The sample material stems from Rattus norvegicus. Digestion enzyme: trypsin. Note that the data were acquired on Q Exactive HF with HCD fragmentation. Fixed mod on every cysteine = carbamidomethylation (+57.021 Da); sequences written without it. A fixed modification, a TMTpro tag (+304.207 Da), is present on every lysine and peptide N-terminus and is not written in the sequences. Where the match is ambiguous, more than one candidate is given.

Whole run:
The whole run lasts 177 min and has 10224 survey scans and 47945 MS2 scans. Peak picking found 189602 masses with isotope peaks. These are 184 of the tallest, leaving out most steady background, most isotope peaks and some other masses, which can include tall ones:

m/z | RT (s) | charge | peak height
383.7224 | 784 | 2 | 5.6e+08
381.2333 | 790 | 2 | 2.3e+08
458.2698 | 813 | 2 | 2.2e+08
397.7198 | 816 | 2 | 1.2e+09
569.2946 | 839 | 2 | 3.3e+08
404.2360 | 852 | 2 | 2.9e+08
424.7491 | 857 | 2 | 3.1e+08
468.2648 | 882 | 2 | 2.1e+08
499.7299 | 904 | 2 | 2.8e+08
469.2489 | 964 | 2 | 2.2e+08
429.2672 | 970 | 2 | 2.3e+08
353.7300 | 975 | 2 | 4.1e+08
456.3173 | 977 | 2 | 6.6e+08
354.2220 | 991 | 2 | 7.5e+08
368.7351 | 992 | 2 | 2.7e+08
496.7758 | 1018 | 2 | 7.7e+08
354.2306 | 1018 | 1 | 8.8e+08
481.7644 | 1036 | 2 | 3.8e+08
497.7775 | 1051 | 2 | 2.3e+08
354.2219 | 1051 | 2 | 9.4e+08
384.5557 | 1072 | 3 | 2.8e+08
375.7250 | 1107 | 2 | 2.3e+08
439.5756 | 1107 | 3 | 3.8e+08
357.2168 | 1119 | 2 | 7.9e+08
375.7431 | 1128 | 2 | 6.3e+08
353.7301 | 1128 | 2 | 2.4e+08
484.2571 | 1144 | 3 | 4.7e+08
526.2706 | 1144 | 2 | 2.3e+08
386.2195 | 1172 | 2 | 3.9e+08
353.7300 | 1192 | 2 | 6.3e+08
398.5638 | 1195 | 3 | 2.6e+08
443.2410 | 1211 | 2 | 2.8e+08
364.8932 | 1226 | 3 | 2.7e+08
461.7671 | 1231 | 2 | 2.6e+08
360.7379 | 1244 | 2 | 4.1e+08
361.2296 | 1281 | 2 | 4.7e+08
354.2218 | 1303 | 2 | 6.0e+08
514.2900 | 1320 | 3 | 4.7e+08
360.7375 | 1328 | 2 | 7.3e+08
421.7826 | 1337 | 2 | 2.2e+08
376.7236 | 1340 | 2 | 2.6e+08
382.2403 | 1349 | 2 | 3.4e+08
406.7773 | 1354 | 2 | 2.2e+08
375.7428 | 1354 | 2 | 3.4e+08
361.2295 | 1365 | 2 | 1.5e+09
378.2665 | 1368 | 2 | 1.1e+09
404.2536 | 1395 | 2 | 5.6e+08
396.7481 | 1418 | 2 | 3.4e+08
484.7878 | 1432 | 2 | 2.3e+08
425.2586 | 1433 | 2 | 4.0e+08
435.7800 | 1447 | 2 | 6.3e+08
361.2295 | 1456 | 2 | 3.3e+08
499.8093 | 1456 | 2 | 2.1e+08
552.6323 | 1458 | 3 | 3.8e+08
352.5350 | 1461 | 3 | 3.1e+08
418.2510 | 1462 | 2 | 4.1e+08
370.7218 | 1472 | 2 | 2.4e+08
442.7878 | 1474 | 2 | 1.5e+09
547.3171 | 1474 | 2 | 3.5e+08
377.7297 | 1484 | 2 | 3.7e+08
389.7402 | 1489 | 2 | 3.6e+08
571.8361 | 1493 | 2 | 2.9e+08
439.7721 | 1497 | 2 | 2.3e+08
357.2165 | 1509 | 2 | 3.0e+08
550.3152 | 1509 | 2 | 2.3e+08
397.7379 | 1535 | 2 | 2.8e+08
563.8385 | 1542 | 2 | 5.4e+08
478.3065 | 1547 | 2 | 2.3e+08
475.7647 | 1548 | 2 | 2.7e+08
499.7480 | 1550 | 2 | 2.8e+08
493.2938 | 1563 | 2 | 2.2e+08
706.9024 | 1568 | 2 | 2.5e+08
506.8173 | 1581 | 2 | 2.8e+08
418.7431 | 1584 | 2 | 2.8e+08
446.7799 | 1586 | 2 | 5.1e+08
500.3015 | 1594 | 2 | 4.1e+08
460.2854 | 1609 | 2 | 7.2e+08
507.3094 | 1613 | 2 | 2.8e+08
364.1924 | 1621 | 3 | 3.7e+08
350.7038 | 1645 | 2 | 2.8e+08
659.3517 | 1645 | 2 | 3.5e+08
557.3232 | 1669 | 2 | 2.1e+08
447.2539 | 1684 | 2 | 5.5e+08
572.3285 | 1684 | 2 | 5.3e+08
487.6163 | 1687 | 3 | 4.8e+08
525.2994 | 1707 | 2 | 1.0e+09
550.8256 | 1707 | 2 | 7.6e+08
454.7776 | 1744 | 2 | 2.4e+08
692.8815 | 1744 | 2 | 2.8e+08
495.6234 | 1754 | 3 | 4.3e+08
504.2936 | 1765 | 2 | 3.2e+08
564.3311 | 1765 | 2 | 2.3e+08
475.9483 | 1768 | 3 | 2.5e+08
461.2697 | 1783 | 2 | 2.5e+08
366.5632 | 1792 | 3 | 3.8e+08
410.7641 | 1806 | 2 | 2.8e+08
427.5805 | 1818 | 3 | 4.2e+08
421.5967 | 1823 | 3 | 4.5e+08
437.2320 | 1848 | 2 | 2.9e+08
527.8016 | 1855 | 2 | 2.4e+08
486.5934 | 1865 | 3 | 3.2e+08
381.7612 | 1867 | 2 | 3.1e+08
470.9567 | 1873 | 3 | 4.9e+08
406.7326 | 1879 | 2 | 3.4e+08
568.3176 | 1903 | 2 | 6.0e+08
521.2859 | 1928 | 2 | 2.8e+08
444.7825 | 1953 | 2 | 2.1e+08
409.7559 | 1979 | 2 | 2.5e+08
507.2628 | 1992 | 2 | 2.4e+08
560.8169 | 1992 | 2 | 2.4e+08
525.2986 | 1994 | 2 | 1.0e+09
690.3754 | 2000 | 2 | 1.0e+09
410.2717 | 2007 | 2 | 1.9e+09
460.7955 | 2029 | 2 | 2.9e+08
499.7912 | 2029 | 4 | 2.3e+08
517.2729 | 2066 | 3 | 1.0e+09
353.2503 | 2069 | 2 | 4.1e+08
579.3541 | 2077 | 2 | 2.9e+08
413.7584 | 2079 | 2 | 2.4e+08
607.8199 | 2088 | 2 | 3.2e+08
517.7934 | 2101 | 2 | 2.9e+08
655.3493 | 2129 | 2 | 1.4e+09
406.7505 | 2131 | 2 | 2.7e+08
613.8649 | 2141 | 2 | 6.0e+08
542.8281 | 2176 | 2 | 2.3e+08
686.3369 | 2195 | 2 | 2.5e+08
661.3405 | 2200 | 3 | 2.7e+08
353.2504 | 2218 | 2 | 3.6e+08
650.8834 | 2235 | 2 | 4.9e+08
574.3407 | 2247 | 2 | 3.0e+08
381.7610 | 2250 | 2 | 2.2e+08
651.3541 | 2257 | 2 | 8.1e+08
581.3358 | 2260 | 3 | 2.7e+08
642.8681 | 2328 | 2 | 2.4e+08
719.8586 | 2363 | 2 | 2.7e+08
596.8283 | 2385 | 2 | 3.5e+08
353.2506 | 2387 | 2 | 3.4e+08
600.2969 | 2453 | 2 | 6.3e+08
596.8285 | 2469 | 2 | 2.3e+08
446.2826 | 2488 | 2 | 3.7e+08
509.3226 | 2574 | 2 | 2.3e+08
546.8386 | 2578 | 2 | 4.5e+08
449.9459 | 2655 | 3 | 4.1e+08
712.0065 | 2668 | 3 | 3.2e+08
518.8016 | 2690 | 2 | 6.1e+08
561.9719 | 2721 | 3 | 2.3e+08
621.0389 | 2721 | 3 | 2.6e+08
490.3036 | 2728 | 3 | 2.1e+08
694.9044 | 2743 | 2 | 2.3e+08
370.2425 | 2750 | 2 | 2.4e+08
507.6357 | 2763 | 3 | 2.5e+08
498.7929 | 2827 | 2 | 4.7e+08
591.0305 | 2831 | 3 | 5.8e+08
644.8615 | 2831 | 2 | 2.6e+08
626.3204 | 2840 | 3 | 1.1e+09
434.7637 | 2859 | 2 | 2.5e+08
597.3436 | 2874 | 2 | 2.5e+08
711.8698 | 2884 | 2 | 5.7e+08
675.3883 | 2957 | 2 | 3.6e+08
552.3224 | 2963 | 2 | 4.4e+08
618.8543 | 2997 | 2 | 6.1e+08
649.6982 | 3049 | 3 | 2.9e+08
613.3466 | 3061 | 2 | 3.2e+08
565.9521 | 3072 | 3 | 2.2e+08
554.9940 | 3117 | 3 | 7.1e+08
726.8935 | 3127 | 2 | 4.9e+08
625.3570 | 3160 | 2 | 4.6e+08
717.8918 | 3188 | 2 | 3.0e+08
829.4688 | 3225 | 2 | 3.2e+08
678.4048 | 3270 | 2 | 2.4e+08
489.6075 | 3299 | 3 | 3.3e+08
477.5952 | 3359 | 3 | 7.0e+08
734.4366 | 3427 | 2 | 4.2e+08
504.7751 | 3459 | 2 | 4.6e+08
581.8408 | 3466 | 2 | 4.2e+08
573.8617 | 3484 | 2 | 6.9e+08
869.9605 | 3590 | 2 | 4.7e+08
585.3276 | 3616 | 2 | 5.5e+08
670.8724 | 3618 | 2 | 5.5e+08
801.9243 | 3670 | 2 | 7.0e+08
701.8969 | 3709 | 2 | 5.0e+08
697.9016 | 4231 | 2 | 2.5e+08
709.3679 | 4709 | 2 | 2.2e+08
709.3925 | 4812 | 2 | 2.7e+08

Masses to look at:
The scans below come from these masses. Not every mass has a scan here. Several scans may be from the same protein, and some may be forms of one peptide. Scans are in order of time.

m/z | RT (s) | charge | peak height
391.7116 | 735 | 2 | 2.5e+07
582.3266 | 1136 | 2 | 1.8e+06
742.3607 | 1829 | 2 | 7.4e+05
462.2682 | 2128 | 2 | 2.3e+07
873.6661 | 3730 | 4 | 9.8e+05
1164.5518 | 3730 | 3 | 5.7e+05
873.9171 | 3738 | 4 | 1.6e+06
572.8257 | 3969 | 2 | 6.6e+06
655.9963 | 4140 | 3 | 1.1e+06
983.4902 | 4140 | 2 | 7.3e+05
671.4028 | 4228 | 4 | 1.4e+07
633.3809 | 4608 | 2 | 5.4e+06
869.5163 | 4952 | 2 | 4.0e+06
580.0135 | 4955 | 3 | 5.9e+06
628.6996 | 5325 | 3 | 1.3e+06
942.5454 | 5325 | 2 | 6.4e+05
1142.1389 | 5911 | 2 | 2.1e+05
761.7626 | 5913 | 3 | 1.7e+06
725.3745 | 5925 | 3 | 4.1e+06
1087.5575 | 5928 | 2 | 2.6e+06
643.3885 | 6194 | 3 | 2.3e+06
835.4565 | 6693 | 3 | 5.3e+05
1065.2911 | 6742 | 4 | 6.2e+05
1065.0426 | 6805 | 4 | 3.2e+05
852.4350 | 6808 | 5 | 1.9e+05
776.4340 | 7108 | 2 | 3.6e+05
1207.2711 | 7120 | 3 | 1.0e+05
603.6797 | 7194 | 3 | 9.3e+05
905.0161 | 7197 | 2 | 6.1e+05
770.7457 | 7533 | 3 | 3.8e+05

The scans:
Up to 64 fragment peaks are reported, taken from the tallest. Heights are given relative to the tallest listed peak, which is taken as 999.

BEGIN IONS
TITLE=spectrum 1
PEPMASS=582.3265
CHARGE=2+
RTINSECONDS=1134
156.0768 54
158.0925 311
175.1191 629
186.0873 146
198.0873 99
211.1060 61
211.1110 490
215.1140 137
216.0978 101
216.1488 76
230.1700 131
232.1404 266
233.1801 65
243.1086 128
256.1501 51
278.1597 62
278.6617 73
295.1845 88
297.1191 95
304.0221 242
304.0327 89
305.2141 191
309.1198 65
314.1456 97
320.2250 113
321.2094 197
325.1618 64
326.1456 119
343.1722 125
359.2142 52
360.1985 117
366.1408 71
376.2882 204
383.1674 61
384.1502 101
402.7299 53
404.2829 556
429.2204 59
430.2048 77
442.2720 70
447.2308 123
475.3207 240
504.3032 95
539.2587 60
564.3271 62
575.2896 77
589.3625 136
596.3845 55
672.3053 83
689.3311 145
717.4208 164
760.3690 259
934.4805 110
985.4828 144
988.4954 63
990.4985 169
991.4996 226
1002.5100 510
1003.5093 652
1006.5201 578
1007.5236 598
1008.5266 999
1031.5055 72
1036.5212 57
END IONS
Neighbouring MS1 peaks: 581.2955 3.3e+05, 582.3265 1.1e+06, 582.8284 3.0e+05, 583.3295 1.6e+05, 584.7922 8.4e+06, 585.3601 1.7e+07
Assigned peaks:
y(1) +R: 175.1191
y(2) +G: 232.1404
y(3) +Q: 360.1985
y(4) +S: 447.2308
y(5) +Q: 575.2896
y(6) +N: 689.3311
y(7) +A: 760.3690
b(1) +V: 404.2829
b(2) +A: 475.3207
b(3) +N: 589.3625
b(4) +Q: 717.4208
y(1)-NH3: 158.0925
y(2)-NH3: 215.1140
y(3)-NH3: 343.1722
y(4)-H2O: 429.2204
y(4)-NH3: 430.2048
y(6)-NH3: 672.3053
a(1): 376.2882
ANQ internal: 314.1456
intact tag: 305.2141
Putative peptide: VANQSQGR (confidence 99%)
Source protein: Peroxisomal membrane protein 11A (Pex11a, O70597)

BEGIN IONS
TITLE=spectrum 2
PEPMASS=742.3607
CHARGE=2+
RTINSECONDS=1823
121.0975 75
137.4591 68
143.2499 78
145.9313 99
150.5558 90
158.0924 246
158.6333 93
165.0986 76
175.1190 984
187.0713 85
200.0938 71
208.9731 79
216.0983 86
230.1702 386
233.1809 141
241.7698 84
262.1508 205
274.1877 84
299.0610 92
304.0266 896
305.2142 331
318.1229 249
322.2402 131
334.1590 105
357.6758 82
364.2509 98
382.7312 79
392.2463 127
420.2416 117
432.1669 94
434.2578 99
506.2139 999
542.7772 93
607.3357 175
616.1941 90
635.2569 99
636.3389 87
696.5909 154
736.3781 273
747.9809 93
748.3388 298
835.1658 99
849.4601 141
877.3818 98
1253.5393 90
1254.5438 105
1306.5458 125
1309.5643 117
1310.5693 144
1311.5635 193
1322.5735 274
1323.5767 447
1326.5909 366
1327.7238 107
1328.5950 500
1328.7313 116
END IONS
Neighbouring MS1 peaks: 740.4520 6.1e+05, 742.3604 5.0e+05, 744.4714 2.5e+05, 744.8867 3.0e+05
Assigned peaks:
y(1) +R: 175.1190
y(4) +GNC: 506.2139
y(5) +E: 635.2569
y(6) +L: 748.3388
y(7) +E: 877.3818
b(1) +S: 392.2463
b(3) +SQ: 607.3357
b(4) +E: 736.3781
b(5) +L: 849.4601
y(1)-NH3: 158.0924
y(2)-NH3: 318.1229
y(3)-NH3: 432.1669
a(1): 364.2509
intact tag: 305.2142
Putative peptide: SSQELEGNCR (confidence 99%)
Source protein: Integrin beta (Itgb2, A0A9K3Y824)

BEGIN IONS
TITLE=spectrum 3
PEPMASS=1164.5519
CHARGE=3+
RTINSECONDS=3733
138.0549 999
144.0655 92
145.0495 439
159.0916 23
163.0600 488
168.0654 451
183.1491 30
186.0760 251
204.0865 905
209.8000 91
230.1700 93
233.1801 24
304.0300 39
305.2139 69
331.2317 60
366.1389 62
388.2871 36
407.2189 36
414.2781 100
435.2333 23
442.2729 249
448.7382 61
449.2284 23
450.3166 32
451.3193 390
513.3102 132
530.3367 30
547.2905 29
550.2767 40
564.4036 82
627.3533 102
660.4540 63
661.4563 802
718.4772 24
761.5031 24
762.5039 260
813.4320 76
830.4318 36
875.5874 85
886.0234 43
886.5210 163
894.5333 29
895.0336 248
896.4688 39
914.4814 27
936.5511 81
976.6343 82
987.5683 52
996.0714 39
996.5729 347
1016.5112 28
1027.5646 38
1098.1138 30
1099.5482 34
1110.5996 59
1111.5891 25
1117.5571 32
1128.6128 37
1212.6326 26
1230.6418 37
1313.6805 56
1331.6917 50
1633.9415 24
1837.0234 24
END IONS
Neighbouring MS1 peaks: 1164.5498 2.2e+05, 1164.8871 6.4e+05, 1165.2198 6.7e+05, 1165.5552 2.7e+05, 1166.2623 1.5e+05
Assigned peaks:
y(1) +K: 451.3193
y(2) +L: 564.4036
y(3) +P: 661.4563
y(3)(2+): 331.2317
y(4) +T: 762.5039
y(5) +L: 875.5874
y(6) +T: 976.6343
b(1) +H: 442.2729
b(2) +A: 513.3102
b(3) +N: 627.3533
b(4) +W: 813.4320
b(4)(2+): 407.2189
b(5) +T: 914.4814
b(6) +L: 1027.5646
b(7) +T: 1128.6128
b(5)-H2O: 896.4688
b(5)-H2O(2+): 448.7382
b(5)-NH3(2+): 449.2284
b(7)-H2O: 1110.5996
b(7)-NH3: 1111.5891
a(1): 414.2781
ox HexNAc fragment: 138.0549
ox HexNAc fragment: 144.0655
ox HexNAc-2H2O: 168.0654
ox HexNAc-H2O: 186.0760
ox HexNAc: 204.0865
ox HexHexNAc: 366.1389
Y0(2+): 895.0336
Y1(2+): 996.5729
Y2(2+): 1098.1138
imm. W: 159.0916
intact tag: 305.2139
Putative peptide: HAN(HexNAc2Hex8)WTLTPLK (confidence 90%)
Source protein: Serum paraoxonase/arylesterase 1 (Pon1, P55159)

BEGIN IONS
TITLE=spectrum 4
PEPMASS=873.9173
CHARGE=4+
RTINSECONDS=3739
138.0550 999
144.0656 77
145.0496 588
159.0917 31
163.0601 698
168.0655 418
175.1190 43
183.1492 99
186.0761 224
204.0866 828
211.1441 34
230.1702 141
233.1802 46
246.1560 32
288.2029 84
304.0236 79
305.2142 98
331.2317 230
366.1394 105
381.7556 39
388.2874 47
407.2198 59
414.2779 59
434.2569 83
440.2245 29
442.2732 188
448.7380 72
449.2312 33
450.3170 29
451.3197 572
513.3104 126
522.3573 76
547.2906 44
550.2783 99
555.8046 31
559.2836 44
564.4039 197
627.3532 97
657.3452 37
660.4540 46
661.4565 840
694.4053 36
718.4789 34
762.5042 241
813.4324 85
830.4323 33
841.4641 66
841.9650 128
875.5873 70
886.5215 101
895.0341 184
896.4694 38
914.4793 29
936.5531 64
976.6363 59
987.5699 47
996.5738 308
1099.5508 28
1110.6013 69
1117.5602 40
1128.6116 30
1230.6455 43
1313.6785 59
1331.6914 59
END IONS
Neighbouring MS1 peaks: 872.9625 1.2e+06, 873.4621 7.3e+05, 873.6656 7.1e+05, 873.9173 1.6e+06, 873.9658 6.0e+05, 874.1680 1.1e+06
Assigned peaks:
y(1) +K: 451.3197
y(2) +L: 564.4039
y(3) +P: 661.4565
y(3)(2+): 331.2317
y(4) +T: 762.5042
y(4)(2+): 381.7556
y(5) +L: 875.5873
y(6) +T: 976.6363
b(1) +H: 442.2732
b(2) +A: 513.3104
b(3) +N: 627.3532
b(4) +W: 813.4324
b(4)(2+): 407.2198
b(5) +T: 914.4793
b(7) +LT: 1128.6116
b(5)-H2O: 896.4694
b(5)-H2O(2+): 448.7380
b(5)-NH3(2+): 449.2312
b(7)-H2O: 1110.6013
b(7)-H2O(2+): 555.8046
a(1): 414.2779
ox HexNAc fragment: 138.0550
ox HexNAc fragment: 144.0656
ox HexNAc-2H2O: 168.0655
ox HexNAc-H2O: 186.0761
ox HexNAc: 204.0866
ox HexHexNAc: 366.1394
Y0(2+): 895.0341
Y1(2+): 996.5738
PL-CO internal: 183.1492
PL internal: 211.1441
imm. W: 159.0917
intact tag: 305.2142
Putative peptide: HAN(HexNAc2Hex8)WTLTPLK with an M+1 precursor (confidence 90%)
Source protein: Serum paraoxonase/arylesterase 1 (Pon1, P55159)

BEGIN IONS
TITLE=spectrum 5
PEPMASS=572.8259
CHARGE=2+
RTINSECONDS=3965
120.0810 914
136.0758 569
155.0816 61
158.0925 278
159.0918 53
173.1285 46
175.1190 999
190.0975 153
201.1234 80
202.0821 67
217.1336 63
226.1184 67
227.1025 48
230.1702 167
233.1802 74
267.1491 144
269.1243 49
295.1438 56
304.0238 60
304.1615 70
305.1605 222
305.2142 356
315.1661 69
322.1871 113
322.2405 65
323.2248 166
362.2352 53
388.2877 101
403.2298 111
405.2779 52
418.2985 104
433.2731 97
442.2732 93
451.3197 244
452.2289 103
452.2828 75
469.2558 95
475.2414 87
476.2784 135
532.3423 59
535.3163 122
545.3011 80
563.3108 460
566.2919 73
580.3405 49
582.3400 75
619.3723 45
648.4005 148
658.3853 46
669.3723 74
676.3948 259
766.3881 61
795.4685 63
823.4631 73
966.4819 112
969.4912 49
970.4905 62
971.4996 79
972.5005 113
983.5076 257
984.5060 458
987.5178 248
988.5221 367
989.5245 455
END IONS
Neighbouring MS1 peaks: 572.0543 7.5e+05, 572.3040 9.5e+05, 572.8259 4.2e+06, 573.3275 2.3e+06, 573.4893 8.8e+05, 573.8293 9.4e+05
Assigned peaks:
y(1) +R: 175.1190
y(2) +F: 322.1871
y(3) +F: 469.2558
y(4) +L: 582.3400
y(5) +S: 669.3723
b(1) +G: 362.2352
b(2) +N: 476.2784
b(3) +S: 563.3108
b(4) +L: 676.3948
b(5) +F: 823.4631
y(1)-NH3: 158.0925
y(2)-NH3: 305.1605
y(3)-NH3: 452.2289
y(6)-NH3: 766.3881
b(3)-H2O: 545.3011
b(4)-H2O: 658.3853
a(3): 535.3163
a(4): 648.4005
a(5): 795.4685
SL-CO internal: 173.1285
SL internal: 201.1234
NS internal: 202.0821
FF-CO internal: 267.1491
FF internal: 295.1438
NSL internal: 315.1661
imm. F: 120.0810
intact tag: 305.2142
Putative peptide: GNSLFFR (confidence 99%)
Source protein: Mitochondrial carrier homolog 2 (Mtch2, A0A0G2K7P7)

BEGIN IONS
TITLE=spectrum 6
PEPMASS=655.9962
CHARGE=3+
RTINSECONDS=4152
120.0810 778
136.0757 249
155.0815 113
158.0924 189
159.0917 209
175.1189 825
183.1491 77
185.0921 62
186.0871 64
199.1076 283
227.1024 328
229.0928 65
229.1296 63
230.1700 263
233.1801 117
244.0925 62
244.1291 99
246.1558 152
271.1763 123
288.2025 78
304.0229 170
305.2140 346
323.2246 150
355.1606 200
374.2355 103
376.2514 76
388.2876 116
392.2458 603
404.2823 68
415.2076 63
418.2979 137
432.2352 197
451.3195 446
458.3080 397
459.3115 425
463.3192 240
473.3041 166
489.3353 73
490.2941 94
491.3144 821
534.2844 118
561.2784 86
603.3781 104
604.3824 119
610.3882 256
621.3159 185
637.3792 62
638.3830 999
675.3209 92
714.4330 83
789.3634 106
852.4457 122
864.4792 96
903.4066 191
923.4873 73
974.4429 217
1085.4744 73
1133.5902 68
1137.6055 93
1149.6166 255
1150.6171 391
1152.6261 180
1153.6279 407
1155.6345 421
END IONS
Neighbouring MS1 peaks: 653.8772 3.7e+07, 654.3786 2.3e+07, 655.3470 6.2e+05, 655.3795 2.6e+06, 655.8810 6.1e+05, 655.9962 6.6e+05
Assigned peaks:
y(1) +R: 175.1189
y(2) +A: 246.1558
y(3) +W: 432.2352
y(4) +E: 561.2784
y(5) +N: 675.3209
y(6) +N: 789.3634
y(7) +N: 903.4066
y(8) +A: 974.4429
b(1) +S: 392.2458
b(2) +V: 491.3144
b(3) +F: 638.3830
b(5) +PE: 864.4792
y(1)-NH3: 158.0924
y(2)-NH3: 229.1296
y(3)-NH3: 415.2076
y(9)-NH3: 1085.4744
b(2)-H2O: 473.3041
a(2): 463.3192
a(3): 610.3882
AN internal: 186.0871
PE-CO internal: 199.1076
PE internal: 227.1024
NN internal: 229.0928
NE internal: 244.0925
PEQ internal: 355.1606
imm. F: 120.0810
imm. W: 159.0917
intact tag: 305.2140
Putative peptide: SVFPEQANNNEWAR (confidence 99%)
Source protein: 26S proteasome non-ATPase regulatory subunit 3 (Psmd3, A6HIT6)

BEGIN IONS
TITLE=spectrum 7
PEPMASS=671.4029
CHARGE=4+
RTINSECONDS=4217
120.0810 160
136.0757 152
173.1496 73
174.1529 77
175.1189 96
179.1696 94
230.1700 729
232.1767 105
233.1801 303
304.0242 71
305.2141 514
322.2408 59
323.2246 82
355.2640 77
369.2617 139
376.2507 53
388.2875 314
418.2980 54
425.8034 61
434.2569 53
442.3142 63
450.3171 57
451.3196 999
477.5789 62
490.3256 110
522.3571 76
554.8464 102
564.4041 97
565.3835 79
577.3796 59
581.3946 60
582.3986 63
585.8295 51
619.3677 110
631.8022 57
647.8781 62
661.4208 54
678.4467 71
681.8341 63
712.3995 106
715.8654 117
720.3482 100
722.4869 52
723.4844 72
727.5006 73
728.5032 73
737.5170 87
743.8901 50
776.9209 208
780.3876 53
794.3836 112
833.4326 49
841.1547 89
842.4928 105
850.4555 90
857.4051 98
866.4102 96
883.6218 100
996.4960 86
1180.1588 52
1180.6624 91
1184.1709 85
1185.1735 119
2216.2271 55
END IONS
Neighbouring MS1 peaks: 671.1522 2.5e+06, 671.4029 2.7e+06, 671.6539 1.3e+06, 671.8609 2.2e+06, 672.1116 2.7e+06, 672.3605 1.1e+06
Assigned peaks: no assignments
Putative peptide: unidentified

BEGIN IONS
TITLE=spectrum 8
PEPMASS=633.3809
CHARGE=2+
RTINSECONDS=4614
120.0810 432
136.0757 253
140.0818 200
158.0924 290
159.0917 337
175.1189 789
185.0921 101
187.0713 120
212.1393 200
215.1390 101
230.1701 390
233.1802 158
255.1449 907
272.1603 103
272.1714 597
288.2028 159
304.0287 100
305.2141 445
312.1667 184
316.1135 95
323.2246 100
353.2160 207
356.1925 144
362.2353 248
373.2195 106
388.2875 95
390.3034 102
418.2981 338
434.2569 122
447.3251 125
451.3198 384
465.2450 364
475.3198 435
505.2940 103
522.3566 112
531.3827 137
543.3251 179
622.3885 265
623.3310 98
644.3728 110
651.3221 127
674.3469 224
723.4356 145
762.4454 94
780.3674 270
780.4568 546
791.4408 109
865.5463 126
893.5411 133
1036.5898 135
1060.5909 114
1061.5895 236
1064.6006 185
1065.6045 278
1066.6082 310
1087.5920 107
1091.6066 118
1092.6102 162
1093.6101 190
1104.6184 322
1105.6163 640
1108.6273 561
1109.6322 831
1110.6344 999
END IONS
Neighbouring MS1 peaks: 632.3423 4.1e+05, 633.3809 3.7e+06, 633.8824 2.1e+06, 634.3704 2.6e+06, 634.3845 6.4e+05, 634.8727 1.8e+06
Assigned peaks:
y(1) +R: 175.1189
y(2) +P: 272.1714
y(3) +T: 373.2195
y(5) +GL: 543.3251
y(6) +T: 644.3728
y(7) +F: 791.4408
b(1) +G: 362.2353
b(2) +L: 475.3198
b(3) +F: 622.3885
b(4) +T: 723.4356
b(5) +G: 780.4568
b(6) +L: 893.5411
y(1)-NH3: 158.0924
y(2)-NH3: 255.1449
y(3)-NH3: 356.1925
b(5)-H2O: 762.4454
a(2): 447.3251
a(6): 865.5463
TGL internal: 272.1603
imm. F: 120.0810
intact tag: 305.2141
Putative peptide: GLFTGLTPR (confidence 99%)
Source protein: Mitochondrial carrier homolog 2 (Mtch2, A0A0G2K7P7)

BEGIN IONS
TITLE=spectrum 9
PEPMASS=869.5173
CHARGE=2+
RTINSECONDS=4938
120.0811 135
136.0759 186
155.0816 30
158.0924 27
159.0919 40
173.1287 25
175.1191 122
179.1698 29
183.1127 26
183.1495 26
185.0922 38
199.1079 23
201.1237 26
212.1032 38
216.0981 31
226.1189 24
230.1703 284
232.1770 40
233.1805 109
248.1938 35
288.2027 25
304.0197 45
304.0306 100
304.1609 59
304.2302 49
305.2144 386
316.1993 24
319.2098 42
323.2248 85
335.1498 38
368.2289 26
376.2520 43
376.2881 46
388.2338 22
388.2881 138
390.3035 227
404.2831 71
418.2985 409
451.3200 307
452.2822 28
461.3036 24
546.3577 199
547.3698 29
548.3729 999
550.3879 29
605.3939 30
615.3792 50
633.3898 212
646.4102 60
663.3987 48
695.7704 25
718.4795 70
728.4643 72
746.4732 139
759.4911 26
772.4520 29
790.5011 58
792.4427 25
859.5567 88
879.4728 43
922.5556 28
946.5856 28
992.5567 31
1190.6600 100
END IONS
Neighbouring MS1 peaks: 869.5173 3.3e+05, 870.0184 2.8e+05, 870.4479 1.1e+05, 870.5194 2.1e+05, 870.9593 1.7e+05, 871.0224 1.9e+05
Assigned peaks:
y(1) +K: 451.3200
y(2) +P: 548.3729
y(3) +D: 663.3987
y(4) +E: 792.4427
y(5) +S: 879.4728
y(6) +L: 992.5567
b(1) +I: 418.2985
b(2) +Q: 546.3577
b(3) +S: 633.3898
b(4) +I: 746.4732
b(5) +L: 859.5567
b(6) +S: 946.5856
b(8) +ED: 1190.6600
b(3)-H2O: 615.3792
b(4)-H2O: 728.4643
a(1): 390.3035
a(3): 605.3939
a(4): 718.4795
SI-CO internal: 173.1287
SI-H2O internal: 183.1127
SI internal: 201.1237
QS internal: 216.0981
intact tag: 305.2144
Putative peptide: IQSILSEDPK (confidence 99%)
Source protein: Serum paraoxonase/arylesterase 1 (Pon1, P55159)

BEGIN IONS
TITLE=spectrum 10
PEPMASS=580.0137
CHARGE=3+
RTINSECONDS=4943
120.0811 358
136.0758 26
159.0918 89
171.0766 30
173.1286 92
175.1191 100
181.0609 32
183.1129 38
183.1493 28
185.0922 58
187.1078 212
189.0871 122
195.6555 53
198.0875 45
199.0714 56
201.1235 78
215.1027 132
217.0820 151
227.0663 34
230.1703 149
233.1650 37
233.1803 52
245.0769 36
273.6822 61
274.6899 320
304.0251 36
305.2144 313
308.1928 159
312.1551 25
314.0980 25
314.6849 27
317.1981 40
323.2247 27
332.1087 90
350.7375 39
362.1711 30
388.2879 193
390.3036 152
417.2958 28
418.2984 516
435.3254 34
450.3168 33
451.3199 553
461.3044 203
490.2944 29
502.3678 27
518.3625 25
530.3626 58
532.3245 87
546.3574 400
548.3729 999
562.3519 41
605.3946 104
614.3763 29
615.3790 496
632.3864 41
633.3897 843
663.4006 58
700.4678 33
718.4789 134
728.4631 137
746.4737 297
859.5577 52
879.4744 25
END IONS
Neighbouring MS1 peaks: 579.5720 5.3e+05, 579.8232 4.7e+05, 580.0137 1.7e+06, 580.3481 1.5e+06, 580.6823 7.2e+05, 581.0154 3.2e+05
Same neutral mass as scan 9, in a different charge state and at about the same time. Recurring here: that scan's b(2), b(3), b(4), b(5), y(1), y(2), y(3) and y(5).
Assigned peaks:
y(1) +K: 451.3199
y(2) +P: 548.3729
y(2)(2+): 274.6899
y(3) +D: 663.4006
y(5) +SE: 879.4744
b(1) +I: 418.2984
b(2) +Q: 546.3574
b(3) +S: 633.3897
b(4) +I: 746.4737
b(5) +L: 859.5577
y(2)-H2O: 530.3626
b(3)-H2O: 615.3790
b(4)-H2O: 728.4631
a(1): 390.3036
a(2): 518.3625
a(3): 605.3946
a(4): 718.4789
SI-CO internal: 173.1286
SI-H2O internal: 183.1129
SE-CO internal: 189.0871
SE-H2O internal: 199.0714
SI internal: 201.1235
SE internal: 217.0820
ED-H2O internal: 227.0663
ED internal: 245.0769
SED-H2O internal: 314.0980
SED internal: 332.1087
intact tag: 305.2144
Putative peptide: IQSILSEDPK (confidence 99%)
Source protein: Serum paraoxonase/arylesterase 1 (Pon1, P55159)

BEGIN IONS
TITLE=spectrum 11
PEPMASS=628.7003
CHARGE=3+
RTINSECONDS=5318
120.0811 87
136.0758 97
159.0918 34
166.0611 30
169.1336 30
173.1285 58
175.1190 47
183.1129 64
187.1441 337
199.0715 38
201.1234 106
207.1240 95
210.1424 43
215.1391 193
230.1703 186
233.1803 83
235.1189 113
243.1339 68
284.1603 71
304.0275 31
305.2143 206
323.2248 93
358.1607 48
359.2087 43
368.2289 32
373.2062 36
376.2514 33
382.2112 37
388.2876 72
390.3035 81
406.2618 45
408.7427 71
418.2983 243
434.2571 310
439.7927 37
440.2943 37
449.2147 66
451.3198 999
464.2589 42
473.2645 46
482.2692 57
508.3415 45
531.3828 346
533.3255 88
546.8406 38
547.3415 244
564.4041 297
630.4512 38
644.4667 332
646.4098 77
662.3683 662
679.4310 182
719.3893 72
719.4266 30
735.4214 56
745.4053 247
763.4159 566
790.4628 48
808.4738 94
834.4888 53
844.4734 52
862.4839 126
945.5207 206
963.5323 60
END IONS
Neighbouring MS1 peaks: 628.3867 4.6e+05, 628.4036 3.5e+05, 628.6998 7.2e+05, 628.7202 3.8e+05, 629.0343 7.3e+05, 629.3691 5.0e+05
Assigned peaks:
y(1) +K: 451.3198
y(2) +I: 564.4041
y(3) +D: 679.4310
y(4) +E: 808.4738
b(1) +E: 434.2571
b(2) +L: 547.3415
b(3) +D: 662.3683
b(4) +T: 763.4159
b(5) +V: 862.4839
b(6) +T: 963.5323
y(4)-H2O: 790.4628
b(4)-H2O: 745.4053
b(5)-H2O: 844.4734
b(6)-H2O: 945.5207
a(1): 406.2618
a(4): 735.4214
a(5): 834.4888
TV-CO internal: 173.1285
TV-H2O internal: 183.1129
TL-CO internal: 187.1441
TV internal: 201.1234
TL internal: 215.1391
LE internal: 243.1339
LED internal: 358.1607
intact tag: 305.2143
Putative peptide: ELDTVTLEDIK (confidence 99%)
Source protein: 26S proteasome non-ATPase regulatory subunit 3 (Psmd3, A6HIT6)

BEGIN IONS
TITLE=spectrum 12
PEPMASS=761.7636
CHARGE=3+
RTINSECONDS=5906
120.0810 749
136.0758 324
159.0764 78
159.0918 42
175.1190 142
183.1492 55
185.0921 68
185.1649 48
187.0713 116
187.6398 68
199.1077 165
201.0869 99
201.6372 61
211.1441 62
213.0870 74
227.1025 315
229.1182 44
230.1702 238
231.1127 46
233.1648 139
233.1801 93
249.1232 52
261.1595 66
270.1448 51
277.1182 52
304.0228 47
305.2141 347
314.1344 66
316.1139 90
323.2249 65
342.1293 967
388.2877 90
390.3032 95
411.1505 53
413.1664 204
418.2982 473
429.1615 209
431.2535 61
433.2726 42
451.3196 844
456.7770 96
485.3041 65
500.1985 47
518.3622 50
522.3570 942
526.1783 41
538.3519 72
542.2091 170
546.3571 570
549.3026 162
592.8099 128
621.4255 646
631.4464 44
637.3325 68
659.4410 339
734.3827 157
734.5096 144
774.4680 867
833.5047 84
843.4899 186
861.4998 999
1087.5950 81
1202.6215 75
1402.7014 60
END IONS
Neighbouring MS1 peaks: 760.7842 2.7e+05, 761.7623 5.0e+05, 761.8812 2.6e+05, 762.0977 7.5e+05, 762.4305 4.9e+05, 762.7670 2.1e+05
Assigned peaks:
y(1) +K: 451.3196
y(2) +A: 522.3570
y(3) +V: 621.4255
y(4) +I: 734.5096
b(1) +L: 418.2982
b(2) +Q: 546.3571
b(3) +L: 659.4410
b(4) +D: 774.4680
b(5) +S: 861.4998
b(7) +PE: 1087.5950
b(8) +D: 1202.6215
b(10) +AE: 1402.7014
b(5)-H2O: 843.4899
a(1): 390.3032
a(2): 518.3622
a(3): 631.4464
a(5): 833.5047
DA-CO internal: 159.0764
SP internal: 185.0921
DA internal: 187.0713
PE-CO internal: 199.1077
AE internal: 201.0869
PE internal: 227.1025
LD internal: 229.1182
FI-CO internal: 233.1648
EF-CO internal: 249.1232
FI internal: 261.1595
EF internal: 277.1182
SPE internal: 314.1344
EDA internal: 316.1139
PED internal: 342.1293
PEDA internal: 413.1664
DSPE internal: 429.1615
PEDAE internal: 542.2091
imm. F: 120.0810
intact tag: 305.2141
Putative peptide: LQLDSPEDAEFIVAK (confidence 99%)
Source protein: 26S proteasome non-ATPase regulatory subunit 3 (Psmd3, A6HIT6)

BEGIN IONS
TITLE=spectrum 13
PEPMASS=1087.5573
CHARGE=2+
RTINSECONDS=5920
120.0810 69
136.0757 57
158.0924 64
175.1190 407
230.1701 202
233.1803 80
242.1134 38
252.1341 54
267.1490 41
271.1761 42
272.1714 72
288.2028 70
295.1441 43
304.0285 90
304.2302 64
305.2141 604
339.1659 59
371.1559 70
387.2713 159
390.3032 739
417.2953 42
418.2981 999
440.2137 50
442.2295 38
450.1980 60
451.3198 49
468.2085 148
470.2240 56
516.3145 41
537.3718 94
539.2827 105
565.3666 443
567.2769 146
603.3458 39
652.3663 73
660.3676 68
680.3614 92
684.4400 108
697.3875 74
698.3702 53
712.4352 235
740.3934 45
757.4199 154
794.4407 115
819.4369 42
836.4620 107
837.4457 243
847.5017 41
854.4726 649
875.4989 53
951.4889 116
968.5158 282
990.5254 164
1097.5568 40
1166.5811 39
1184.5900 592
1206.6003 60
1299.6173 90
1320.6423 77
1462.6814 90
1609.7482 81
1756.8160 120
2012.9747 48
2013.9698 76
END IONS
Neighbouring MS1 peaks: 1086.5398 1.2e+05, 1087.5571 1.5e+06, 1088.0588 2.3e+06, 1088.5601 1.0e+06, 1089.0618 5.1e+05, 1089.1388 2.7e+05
Assigned peaks:
y(1) +R: 175.1190
y(2) +L: 288.2028
y(3) +V: 387.2713
y(4) +E: 516.3145
y(5) +S: 603.3458
y(6) +G: 660.3676
y(7) +P: 757.4199
y(8) +P: 854.4726
y(9) +N: 968.5158
y(10) +E: 1097.5568
y(11) +S: 1184.5900
y(12) +D: 1299.6173
y(13) +Y: 1462.6814
y(14) +F: 1609.7482
y(15) +F: 1756.8160
b(1) +I: 418.2981
b(2) +F: 565.3666
b(3) +F: 712.4352
b(4) +Y: 875.4989
b(5) +D: 990.5254
b(7) +SE: 1206.6003
b(8) +N: 1320.6423
y(1)-NH3: 158.0924
y(2)-NH3: 271.1761
y(7)-NH3: 740.3934
y(8)-H2O: 836.4620
y(8)-NH3: 837.4457
y(9)-NH3: 951.4889
y(11)-H2O: 1166.5811
a(1): 390.3032
a(2): 537.3718
a(3): 684.4400
a(4): 847.5017
PGS internal: 242.1134
PPG internal: 252.1341
FF-CO internal: 267.1490
FF internal: 295.1441
PPGS internal: 339.1659
PGSE internal: 371.1559
PPGSE internal: 468.2085
PGSEV internal: 470.2240
PPGSEV internal: 567.2769
imm. F: 120.0810
imm. Y: 136.0757
intact tag: 305.2141
Putative peptide: IFFYDSENPPGSEVLR (confidence 99%)
Source protein: Serum paraoxonase/arylesterase 1 (Pon1, P55159)

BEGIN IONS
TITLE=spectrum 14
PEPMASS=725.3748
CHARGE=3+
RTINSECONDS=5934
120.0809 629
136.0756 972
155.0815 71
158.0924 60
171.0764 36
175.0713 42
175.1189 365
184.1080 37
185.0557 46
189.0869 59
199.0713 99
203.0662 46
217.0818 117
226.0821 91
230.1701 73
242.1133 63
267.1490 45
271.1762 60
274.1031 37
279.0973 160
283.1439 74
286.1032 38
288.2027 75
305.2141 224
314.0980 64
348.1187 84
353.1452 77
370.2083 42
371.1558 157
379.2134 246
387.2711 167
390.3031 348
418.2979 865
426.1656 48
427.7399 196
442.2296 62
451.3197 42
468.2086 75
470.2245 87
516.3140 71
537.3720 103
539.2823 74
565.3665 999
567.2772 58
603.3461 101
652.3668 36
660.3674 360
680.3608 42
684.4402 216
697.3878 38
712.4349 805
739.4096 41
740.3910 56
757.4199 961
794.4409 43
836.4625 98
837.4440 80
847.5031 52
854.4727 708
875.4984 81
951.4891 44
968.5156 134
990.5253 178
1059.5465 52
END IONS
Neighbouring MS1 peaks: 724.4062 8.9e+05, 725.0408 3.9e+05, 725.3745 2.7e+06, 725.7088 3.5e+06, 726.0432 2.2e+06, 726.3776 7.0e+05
Same neutral mass as scan 13, at another charge and at about the same time. The peaks in common include scan 13's y(2), y(3), y(4), y(5), y(6), y(7), y(8) and y(9).
Assigned peaks:
y(1) +R: 175.1189
y(2) +L: 288.2027
y(3) +V: 387.2711
y(4) +E: 516.3140
y(5) +S: 603.3461
y(6) +G: 660.3674
y(7) +P: 757.4199
y(7)(2+): 379.2134
y(8) +P: 854.4727
y(8)(2+): 427.7399
y(9) +N: 968.5156
b(1) +I: 418.2979
b(2) +F: 565.3665
b(3) +F: 712.4349
b(4) +Y: 875.4984
b(5) +D: 990.5253
y(1)-NH3: 158.0924
y(2)-NH3: 271.1762
y(7)-H2O: 739.4096
y(7)-NH3: 740.3910
y(7)-H2O(2+): 370.2083
y(8)-H2O: 836.4625
y(8)-NH3: 837.4440
y(9)-NH3: 951.4891
b(6)-H2O: 1059.5465
a(1): 390.3031
a(2): 537.3720
a(3): 684.4402
a(4): 847.5031
PG internal: 155.0815
DS-CO internal: 175.0713
DS-H2O internal: 185.0557
SE-CO internal: 189.0869
SE-H2O internal: 199.0713
DS internal: 203.0662
SE internal: 217.0818
PGS internal: 242.1133
GSE internal: 274.1031
YD internal: 279.0973
PGSE internal: 371.1558
FYD internal: 426.1656
PPGSE internal: 468.2086
PGSEV internal: 470.2245
PPGSEV internal: 567.2772
imm. F: 120.0809
imm. Y: 136.0756
intact tag: 305.2141
Putative peptide: IFFYDSENPPGSEVLR (confidence 99%)
Source protein: Serum paraoxonase/arylesterase 1 (Pon1, P55159)

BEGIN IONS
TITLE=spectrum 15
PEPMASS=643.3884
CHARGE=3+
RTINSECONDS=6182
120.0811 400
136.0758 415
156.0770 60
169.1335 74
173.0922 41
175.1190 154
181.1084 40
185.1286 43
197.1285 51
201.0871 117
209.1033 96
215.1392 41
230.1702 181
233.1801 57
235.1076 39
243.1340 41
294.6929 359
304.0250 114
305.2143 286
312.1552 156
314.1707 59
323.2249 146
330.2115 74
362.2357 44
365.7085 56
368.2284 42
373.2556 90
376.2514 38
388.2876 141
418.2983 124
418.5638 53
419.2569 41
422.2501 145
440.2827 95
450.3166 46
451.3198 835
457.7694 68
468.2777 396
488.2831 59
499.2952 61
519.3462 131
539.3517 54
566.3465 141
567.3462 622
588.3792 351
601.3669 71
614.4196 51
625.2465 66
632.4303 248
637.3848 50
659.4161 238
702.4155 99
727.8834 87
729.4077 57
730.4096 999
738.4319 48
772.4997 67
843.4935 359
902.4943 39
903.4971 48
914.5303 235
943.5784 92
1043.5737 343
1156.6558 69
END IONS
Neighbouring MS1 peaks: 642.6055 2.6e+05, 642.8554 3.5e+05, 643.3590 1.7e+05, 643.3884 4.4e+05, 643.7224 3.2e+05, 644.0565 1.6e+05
Assigned peaks:
y(1) +K: 451.3198
y(2) +H: 588.3792
y(2)(2+): 294.6929
y(3) +A: 659.4161
y(3)(2+): 330.2115
y(4) +L: 772.4997
b(1) +Y: 468.2777
b(2) +V: 567.3462
b(3) +Y: 730.4096
b(4) +I: 843.4935
b(5) +A: 914.5303
b(6) +E: 1043.5737
b(7) +L: 1156.6558
a(1): 440.2827
a(2): 539.3517
a(3): 702.4155
precursor-H2O(3+): 637.3848
AE-CO internal: 173.0922
AH-CO internal: 181.1084
IA internal: 185.1286
AE internal: 201.0871
AH internal: 209.1033
EL-CO internal: 215.1392
EL internal: 243.1340
IAE internal: 314.1707
imm. Y: 136.0758
intact tag: 305.2143
Putative peptide: YVYIAELLAHK (confidence 99%)
Source protein: Serum paraoxonase/arylesterase 1 (Pon1, P55159)

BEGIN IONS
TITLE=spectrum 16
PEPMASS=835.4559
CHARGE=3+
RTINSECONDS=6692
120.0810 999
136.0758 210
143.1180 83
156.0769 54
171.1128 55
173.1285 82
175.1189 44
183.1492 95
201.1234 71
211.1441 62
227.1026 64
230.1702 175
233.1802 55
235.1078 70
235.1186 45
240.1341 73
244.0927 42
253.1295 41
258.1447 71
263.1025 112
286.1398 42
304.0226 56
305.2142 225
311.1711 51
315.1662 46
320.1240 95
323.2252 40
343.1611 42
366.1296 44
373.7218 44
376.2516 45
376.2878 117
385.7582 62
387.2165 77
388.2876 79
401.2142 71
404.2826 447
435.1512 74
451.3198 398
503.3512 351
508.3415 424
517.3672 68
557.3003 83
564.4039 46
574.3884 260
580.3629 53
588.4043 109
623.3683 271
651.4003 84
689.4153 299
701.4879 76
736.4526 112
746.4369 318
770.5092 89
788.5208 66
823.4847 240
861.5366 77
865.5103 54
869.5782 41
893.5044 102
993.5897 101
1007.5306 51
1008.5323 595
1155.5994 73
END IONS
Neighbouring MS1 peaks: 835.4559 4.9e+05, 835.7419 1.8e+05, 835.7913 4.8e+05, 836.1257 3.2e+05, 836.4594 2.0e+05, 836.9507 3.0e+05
Assigned peaks:
y(1) +K: 451.3198
y(2) +G: 508.3415
y(3) +D: 623.3683
y(4) +L: 736.4526
y(5) +S: 823.4847
y(7) +GI: 993.5897
b(1) +V: 404.2826
b(2) +V: 503.3512
b(3) +A: 574.3884
b(4) +D: 689.4153
b(5) +G: 746.4369
b(6) +F: 893.5044
b(7) +D: 1008.5323
b(8) +F: 1155.5994
a(1): 376.2878
a(6): 865.5103
VA-CO internal: 143.1180
VA internal: 171.1128
IS-CO internal: 173.1285
IS internal: 201.1234
FD-CO internal: 235.1078
GIS-H2O internal: 240.1341
ADG internal: 244.0927
GIS internal: 258.1447
FD internal: 263.1025
VAD internal: 286.1398
DGF internal: 320.1240
VADG internal: 343.1611
DGFD internal: 435.1512
imm. F: 120.0810
intact tag: 305.2142
Putative peptide: VVADGFDFAN(deam)GIGISLDGK (confidence 90%)
Source protein: Serum paraoxonase/arylesterase 1 (Pon1, P55159)

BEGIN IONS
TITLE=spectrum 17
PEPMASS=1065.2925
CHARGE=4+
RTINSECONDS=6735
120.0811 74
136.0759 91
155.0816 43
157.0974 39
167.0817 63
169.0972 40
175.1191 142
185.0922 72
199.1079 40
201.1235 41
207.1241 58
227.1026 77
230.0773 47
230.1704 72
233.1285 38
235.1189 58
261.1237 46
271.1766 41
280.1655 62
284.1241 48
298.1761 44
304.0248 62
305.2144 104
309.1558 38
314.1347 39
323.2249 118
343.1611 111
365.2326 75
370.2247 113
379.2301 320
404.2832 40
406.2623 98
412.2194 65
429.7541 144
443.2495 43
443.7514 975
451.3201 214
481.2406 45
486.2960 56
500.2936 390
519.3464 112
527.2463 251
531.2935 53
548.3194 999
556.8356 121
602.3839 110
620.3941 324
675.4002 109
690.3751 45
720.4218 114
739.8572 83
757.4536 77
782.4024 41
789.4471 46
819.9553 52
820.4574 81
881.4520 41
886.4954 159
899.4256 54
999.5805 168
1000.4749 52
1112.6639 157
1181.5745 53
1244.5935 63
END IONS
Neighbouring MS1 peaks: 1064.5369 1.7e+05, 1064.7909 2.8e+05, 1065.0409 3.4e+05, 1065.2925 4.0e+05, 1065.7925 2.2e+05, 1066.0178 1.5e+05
Assigned peaks:
y(1) +R: 175.1191
y(4) +PYL: 548.3194
y(7) +FAD: 881.4520
y(9) +HY: 1181.5745
b(1) +T: 406.2623
b(2) +I: 519.3464
b(3) +T: 620.3941
b(4) +H: 757.4536
b(4)(2+): 379.2301
b(5) +E: 886.4954
b(5)(2+): 443.7514
b(6) +L: 999.5805
b(6)(2+): 500.2936
b(7) +L: 1112.6639
b(7)(2+): 556.8356
b(12)(2+): 819.9553
y(2)-NH3: 271.1766
y(4)-NH3: 531.2935
b(3)-H2O: 602.3839
b(4)-H2O(2+): 370.2247
GP internal: 155.0816
VG internal: 157.0974
PS-H2O internal: 167.0817
PS internal: 185.0922
PE-CO internal: 199.1079
SI internal: 201.1235
PE internal: 227.1026
ND internal: 230.0773
PY-CO internal: 233.1285
PY internal: 261.1237
LPS-H2O internal: 280.1655
GPE internal: 284.1241
LPS internal: 298.1761
PES internal: 314.1347
IND internal: 343.1611
PSIN internal: 412.2194
ITHE internal: 481.2406
PSIND internal: 527.2463
imm. F: 120.0811
imm. Y: 136.0759
intact tag: 305.2144
b(12)(2+) isotope: 820.4574
Putative peptide: TITHELLPSINDIAAVGPESFYATNDHYFADPYLR with an M+3 precursor (confidence 90%)
Source protein: Serum paraoxonase/arylesterase 1 (Pon1, P55159)

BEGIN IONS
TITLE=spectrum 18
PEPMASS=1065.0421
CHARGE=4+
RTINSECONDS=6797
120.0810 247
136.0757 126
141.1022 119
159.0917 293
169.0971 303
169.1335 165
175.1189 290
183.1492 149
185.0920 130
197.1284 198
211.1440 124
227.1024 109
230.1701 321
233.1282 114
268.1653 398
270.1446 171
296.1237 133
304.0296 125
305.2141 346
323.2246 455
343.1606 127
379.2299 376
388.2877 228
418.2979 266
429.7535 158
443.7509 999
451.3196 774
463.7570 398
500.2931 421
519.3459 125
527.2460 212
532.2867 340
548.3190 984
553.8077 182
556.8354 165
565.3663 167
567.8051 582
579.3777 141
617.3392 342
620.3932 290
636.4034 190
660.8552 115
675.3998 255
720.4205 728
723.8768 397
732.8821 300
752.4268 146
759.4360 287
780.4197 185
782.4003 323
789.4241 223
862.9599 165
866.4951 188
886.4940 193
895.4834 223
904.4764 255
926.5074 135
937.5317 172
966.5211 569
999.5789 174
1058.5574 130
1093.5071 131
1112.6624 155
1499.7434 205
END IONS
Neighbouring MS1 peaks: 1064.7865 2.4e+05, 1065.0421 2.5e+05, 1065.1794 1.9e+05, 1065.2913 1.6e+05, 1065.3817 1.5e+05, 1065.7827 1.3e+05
Assigned peaks:
y(1) +R: 175.1189
y(4) +PYL: 548.3190
b(2) +TI: 519.3459
b(3) +T: 620.3932
b(4)(2+) +H: 379.2299
b(5) +E: 886.4940
b(5)(2+): 443.7509
b(6) +L: 999.5789
b(6)(2+): 500.2931
b(7) +L: 1112.6624
b(7)(2+): 556.8354
IND internal: 343.1606
PSIND internal: 527.2460
imm. F: 120.0810
imm. Y: 136.0757
intact tag: 305.2141
Putative peptide: TITHELLPSINDIAAVGPESFYATNDHYFADPYLR with an M+2 precursor (confidence 55%)
Source protein: Serum paraoxonase/arylesterase 1 (Pon1, P55159), if the peptide is right

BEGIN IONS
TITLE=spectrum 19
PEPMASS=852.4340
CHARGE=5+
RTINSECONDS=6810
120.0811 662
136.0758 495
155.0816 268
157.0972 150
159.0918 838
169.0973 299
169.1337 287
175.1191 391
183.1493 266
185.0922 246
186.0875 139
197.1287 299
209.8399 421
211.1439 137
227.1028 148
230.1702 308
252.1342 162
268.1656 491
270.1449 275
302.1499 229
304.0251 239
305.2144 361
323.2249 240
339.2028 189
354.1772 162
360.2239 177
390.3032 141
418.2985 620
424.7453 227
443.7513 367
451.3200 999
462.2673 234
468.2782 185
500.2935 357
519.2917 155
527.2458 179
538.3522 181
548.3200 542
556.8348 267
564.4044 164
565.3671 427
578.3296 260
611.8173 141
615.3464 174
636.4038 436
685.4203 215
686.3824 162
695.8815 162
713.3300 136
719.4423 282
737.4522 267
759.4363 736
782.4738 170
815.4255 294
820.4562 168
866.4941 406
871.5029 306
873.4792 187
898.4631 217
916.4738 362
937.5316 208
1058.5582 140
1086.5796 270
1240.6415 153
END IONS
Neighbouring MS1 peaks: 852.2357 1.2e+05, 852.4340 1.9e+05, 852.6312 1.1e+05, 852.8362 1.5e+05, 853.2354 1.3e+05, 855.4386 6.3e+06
Assigned peaks:
y(1) +R: 175.1191
y(4) +PYL: 548.3200
b(5)(2+): 443.7513
b(6)(2+) +L: 500.2935
b(7)(2+) +L: 556.8348
imm. F: 120.0811
imm. Y: 136.0758
intact tag: 305.2144
Putative peptide: TITHELLPSINDIAAVGPESFYATNDHYFADPYLR with an M+3 precursor (confidence 50%)
Source protein: Serum paraoxonase/arylesterase 1 (Pon1, P55159), if the peptide is right

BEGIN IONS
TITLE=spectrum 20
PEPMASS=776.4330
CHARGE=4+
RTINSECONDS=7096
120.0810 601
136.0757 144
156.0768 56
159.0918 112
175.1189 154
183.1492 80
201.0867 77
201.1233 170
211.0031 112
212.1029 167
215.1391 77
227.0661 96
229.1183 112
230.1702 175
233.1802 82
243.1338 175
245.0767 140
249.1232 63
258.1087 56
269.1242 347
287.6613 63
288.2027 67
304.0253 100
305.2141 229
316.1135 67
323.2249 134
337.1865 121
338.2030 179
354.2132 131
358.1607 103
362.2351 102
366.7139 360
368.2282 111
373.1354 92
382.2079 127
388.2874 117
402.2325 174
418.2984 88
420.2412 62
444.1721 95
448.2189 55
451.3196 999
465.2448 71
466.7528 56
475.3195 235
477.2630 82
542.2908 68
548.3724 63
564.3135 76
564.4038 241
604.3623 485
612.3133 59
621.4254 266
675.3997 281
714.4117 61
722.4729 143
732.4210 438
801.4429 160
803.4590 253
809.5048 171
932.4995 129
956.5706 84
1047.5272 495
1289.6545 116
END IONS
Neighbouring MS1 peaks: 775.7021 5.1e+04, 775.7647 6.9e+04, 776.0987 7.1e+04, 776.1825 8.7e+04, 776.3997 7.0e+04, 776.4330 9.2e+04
Assigned peaks:
y(1) +K: 451.3196
y(2) +L: 564.4038
y(3) +G: 621.4254
y(4) +T: 722.4729
y(5) +S: 809.5048
y(6) +F: 956.5706
b(1) +G: 362.2351
b(2) +I: 475.3195
b(3) +E: 604.3623
b(4) +A: 675.3997
b(5) +G: 732.4210
b(6) +A: 803.4590
b(7) +E: 932.4995
b(8) +D: 1047.5272
b(10) +LE: 1289.6545
b(5)-H2O: 714.4117
EA internal: 201.0867
DL-CO internal: 201.1233
PN internal: 212.1029
LT internal: 215.1391
ED-H2O internal: 227.0661
DL internal: 229.1183
IE internal: 243.1338
ED internal: 245.0767
TF internal: 249.1232
EAG internal: 258.1087
PNG internal: 269.1242
AED internal: 316.1135
EDL internal: 358.1607
GAED internal: 373.1354
LPNG internal: 382.2079
imm. F: 120.0810
intact tag: 305.2141
Putative peptide: GIEAGAEDLEILPNGLTFFSTGLK with an M+2 precursor (confidence 90%) or GIEAGAEDLEILPN(deam)GLTFFSTGLK with an M+1 precursor (confidence 5%)
Either deamidation, or the instrument picked a heavier isotope.
Source protein: Serum paraoxonase/arylesterase 1 (Pon1, P55159)

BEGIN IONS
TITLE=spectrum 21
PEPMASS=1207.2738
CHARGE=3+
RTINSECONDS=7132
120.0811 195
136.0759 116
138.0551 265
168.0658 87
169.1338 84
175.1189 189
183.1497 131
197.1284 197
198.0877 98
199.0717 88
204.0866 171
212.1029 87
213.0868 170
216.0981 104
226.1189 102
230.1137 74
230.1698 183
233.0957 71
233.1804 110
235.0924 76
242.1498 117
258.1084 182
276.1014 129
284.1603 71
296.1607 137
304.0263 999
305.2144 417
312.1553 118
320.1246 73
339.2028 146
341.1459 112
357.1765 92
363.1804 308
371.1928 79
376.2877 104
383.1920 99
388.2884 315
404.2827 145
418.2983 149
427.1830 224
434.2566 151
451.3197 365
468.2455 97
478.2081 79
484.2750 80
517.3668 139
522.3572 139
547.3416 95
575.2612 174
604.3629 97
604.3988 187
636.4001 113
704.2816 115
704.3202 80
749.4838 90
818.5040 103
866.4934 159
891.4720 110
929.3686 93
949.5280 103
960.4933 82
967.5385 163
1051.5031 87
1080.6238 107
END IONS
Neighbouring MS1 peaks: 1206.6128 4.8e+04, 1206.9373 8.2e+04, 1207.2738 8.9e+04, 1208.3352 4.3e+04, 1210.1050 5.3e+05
Assigned peaks:
y(1) +R: 175.1189
y(3) +GM: 363.1804
y(4) +N(deam): 478.2081
y(5) +P: 575.2612
y(8) +GCH: 929.3686
b(1) +V: 404.2827
b(2) +L: 517.3668
b(3) +S: 604.3988
b(5) +FD: 866.4934
b(6) +T: 967.5385
b(7) +L: 1080.6238
b(6)-H2O: 949.5280
a(1): 376.2877
VDP internal: 312.1553
imm. F: 120.0811
intact tag: 305.2144
Putative peptide: VLSFDTLVDNISVDPVTGDLWVGCHPN(deam)GMR with an M+1 precursor (confidence 90%)
Source protein: Serum paraoxonase/arylesterase 1 (Pon1, P55159)

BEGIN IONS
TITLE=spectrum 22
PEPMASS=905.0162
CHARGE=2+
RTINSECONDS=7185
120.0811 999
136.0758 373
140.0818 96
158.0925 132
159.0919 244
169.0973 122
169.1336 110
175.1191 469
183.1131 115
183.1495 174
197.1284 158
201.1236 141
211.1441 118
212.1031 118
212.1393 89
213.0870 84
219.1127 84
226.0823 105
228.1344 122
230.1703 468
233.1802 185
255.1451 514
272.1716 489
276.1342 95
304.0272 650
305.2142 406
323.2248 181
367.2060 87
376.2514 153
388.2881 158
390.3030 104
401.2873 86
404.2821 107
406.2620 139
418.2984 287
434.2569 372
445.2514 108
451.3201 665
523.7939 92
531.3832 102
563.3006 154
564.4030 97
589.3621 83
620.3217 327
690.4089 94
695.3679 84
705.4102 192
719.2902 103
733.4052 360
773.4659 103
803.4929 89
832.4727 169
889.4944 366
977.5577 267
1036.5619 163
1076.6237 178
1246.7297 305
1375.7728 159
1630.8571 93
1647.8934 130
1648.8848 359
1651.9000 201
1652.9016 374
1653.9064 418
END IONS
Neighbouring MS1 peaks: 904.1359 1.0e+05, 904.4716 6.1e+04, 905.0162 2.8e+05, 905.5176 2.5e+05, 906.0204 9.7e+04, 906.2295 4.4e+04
Assigned peaks:
y(1) +R: 175.1191
y(2) +P: 272.1716
y(7): 773.4659
y(9) +GF: 977.5577
y(10) +V: 1076.6237
y(12) +GI: 1246.7297
y(13) +E: 1375.7728
b(1) +E: 434.2569
b(2) +E: 563.3006
b(3) +G: 620.3217
b(4) +I: 733.4052
b(5) +V: 832.4727
b(6) +G: 889.4944
b(7) +F: 1036.5619
y(1)-NH3: 158.0925
y(2)-NH3: 255.1451
a(1): 406.2620
a(4): 705.4102
FAG internal: 276.1342
imm. F: 120.0811
intact tag: 305.2142
Putative peptide: EEGIVGFFAGLIPR (confidence 99%)
Source protein: Mitochondrial carrier homolog 2 (Mtch2, A0A0G2K7P7)

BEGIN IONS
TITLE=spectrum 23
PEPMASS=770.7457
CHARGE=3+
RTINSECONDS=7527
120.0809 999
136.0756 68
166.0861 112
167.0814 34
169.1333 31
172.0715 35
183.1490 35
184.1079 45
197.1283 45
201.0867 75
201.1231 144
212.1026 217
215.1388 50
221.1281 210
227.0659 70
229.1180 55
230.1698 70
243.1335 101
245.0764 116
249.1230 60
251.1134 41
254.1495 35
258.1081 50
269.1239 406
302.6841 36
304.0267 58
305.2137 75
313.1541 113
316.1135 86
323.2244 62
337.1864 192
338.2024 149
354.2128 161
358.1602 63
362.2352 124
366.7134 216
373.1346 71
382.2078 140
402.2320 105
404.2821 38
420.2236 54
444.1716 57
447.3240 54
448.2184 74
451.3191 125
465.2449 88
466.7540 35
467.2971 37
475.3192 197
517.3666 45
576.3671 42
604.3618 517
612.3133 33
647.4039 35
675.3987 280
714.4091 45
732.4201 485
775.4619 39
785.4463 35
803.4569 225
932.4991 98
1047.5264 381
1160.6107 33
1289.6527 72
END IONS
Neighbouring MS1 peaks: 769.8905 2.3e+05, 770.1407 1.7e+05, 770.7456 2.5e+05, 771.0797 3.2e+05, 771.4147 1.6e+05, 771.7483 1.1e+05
Assigned peaks:
y(1) +F: 166.0861
y(2) +F: 313.1541
b(1) +G: 362.2352
b(2) +I: 475.3192
b(3) +E: 604.3618
b(4) +A: 675.3987
b(5) +G: 732.4201
b(6) +A: 803.4569
b(7) +E: 932.4991
b(8) +D: 1047.5264
b(9) +L: 1160.6107
b(10) +E: 1289.6527
b(5)-H2O: 714.4091
b(6)-H2O: 785.4463
a(2): 447.3240
a(3): 576.3671
a(4): 647.4039
a(6): 775.4619
NG internal: 172.0715
PN-CO internal: 184.1079
LT-H2O internal: 197.1283
EA internal: 201.0867
DL-CO internal: 201.1231
PN internal: 212.1026
LT internal: 215.1388
TF-CO internal: 221.1281
ED-H2O internal: 227.0659
DL internal: 229.1180
IE internal: 243.1335
ED internal: 245.0764
TF internal: 249.1230
EAG internal: 258.1081
PNG internal: 269.1239
AED internal: 316.1135
EDL internal: 358.1602
GAED internal: 373.1346
LPNG internal: 382.2078
imm. F: 120.0809
intact tag: 305.2137
Putative peptide: GIEAGAEDLEILPNGLTFF (confidence 99%)
Source protein: Serum paraoxonase/arylesterase 1 (Pon1, P55159)

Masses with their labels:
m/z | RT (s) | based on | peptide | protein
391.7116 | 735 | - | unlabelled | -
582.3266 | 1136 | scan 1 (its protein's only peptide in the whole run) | VANQSQGR | Pex11a (rests on one peptide)
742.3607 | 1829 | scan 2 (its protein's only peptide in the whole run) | SSQELEGNCR | Itgb2 (rests on one peptide)
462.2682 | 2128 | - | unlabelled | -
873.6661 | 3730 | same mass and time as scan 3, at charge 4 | HAN(HexNAc2Hex8)WTLTPLK | Pon1
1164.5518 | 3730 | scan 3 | HAN(HexNAc2Hex8)WTLTPLK | Pon1
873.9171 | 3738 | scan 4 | HAN(HexNAc2Hex8)WTLTPLK with an M+1 precursor | Pon1
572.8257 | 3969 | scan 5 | GNSLFFR | Mtch2
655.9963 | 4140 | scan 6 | SVFPEQANNNEWAR | Psmd3
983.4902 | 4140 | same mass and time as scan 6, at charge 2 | SVFPEQANNNEWAR | Psmd3
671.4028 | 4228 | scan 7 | unlabelled | -
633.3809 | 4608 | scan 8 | GLFTGLTPR | Mtch2
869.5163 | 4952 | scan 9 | IQSILSEDPK | Pon1
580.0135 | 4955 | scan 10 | IQSILSEDPK | Pon1
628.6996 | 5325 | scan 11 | ELDTVTLEDIK | Psmd3
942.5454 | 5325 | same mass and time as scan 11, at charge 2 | ELDTVTLEDIK | Psmd3
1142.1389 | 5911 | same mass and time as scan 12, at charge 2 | LQLDSPEDAEFIVAK | Psmd3
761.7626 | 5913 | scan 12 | LQLDSPEDAEFIVAK | Psmd3
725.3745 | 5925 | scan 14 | IFFYDSENPPGSEVLR | Pon1
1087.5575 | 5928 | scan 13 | IFFYDSENPPGSEVLR | Pon1
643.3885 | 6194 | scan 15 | YVYIAELLAHK | Pon1
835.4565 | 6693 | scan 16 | VVADGFDFAN(deam)GIGISLDGK | Pon1
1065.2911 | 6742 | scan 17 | TITHELLPSINDIAAVGPESFYATNDHYFADPYLR with an M+3 precursor | Pon1
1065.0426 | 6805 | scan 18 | TITHELLPSINDIAAVGPESFYATNDHYFADPYLR with an M+2 precursor (uncertain) | Pon1, if the peptide is right
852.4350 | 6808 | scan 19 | TITHELLPSINDIAAVGPESFYATNDHYFADPYLR with an M+3 precursor (uncertain) | Pon1, if the peptide is right
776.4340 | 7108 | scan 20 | GIEAGAEDLEILPNGLTFFSTGLK with an M+2 precursor | Pon1
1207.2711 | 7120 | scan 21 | VLSFDTLVDNISVDPVTGDLWVGCHPN(deam)GMR with an M+1 precursor | Pon1
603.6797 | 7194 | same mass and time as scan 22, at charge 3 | EEGIVGFFAGLIPR | Mtch2
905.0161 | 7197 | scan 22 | EEGIVGFFAGLIPR | Mtch2
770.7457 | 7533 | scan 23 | GIEAGAEDLEILPNGLTFF | Pon1

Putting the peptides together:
- Scans 3, 4, 9, 10, 13, 14, 15, 16, 17, 20, 21 and 23: 9 peptides of Serum paraoxonase/arylesterase 1 (Pon1, P55159). These scans cover residues 47-70, 158-192, 215-244 and 251-316 of its 355 residues. Scans 18 and 19 may belong here too.
- Scans 5, 8 and 22: 3 peptides of Mitochondrial carrier homolog 2 (Mtch2, A0A0G2K7P7). These scans cover residues 69-77, 163-176 and 272-278 of its 294 residues.
- Scans 6, 11 and 12: 3 peptides of 26S proteasome non-ATPase regulatory subunit 3 (Psmd3, A6HIT6). These scans cover residues 62-72, 270-283 and 422-436 of its 530 residues.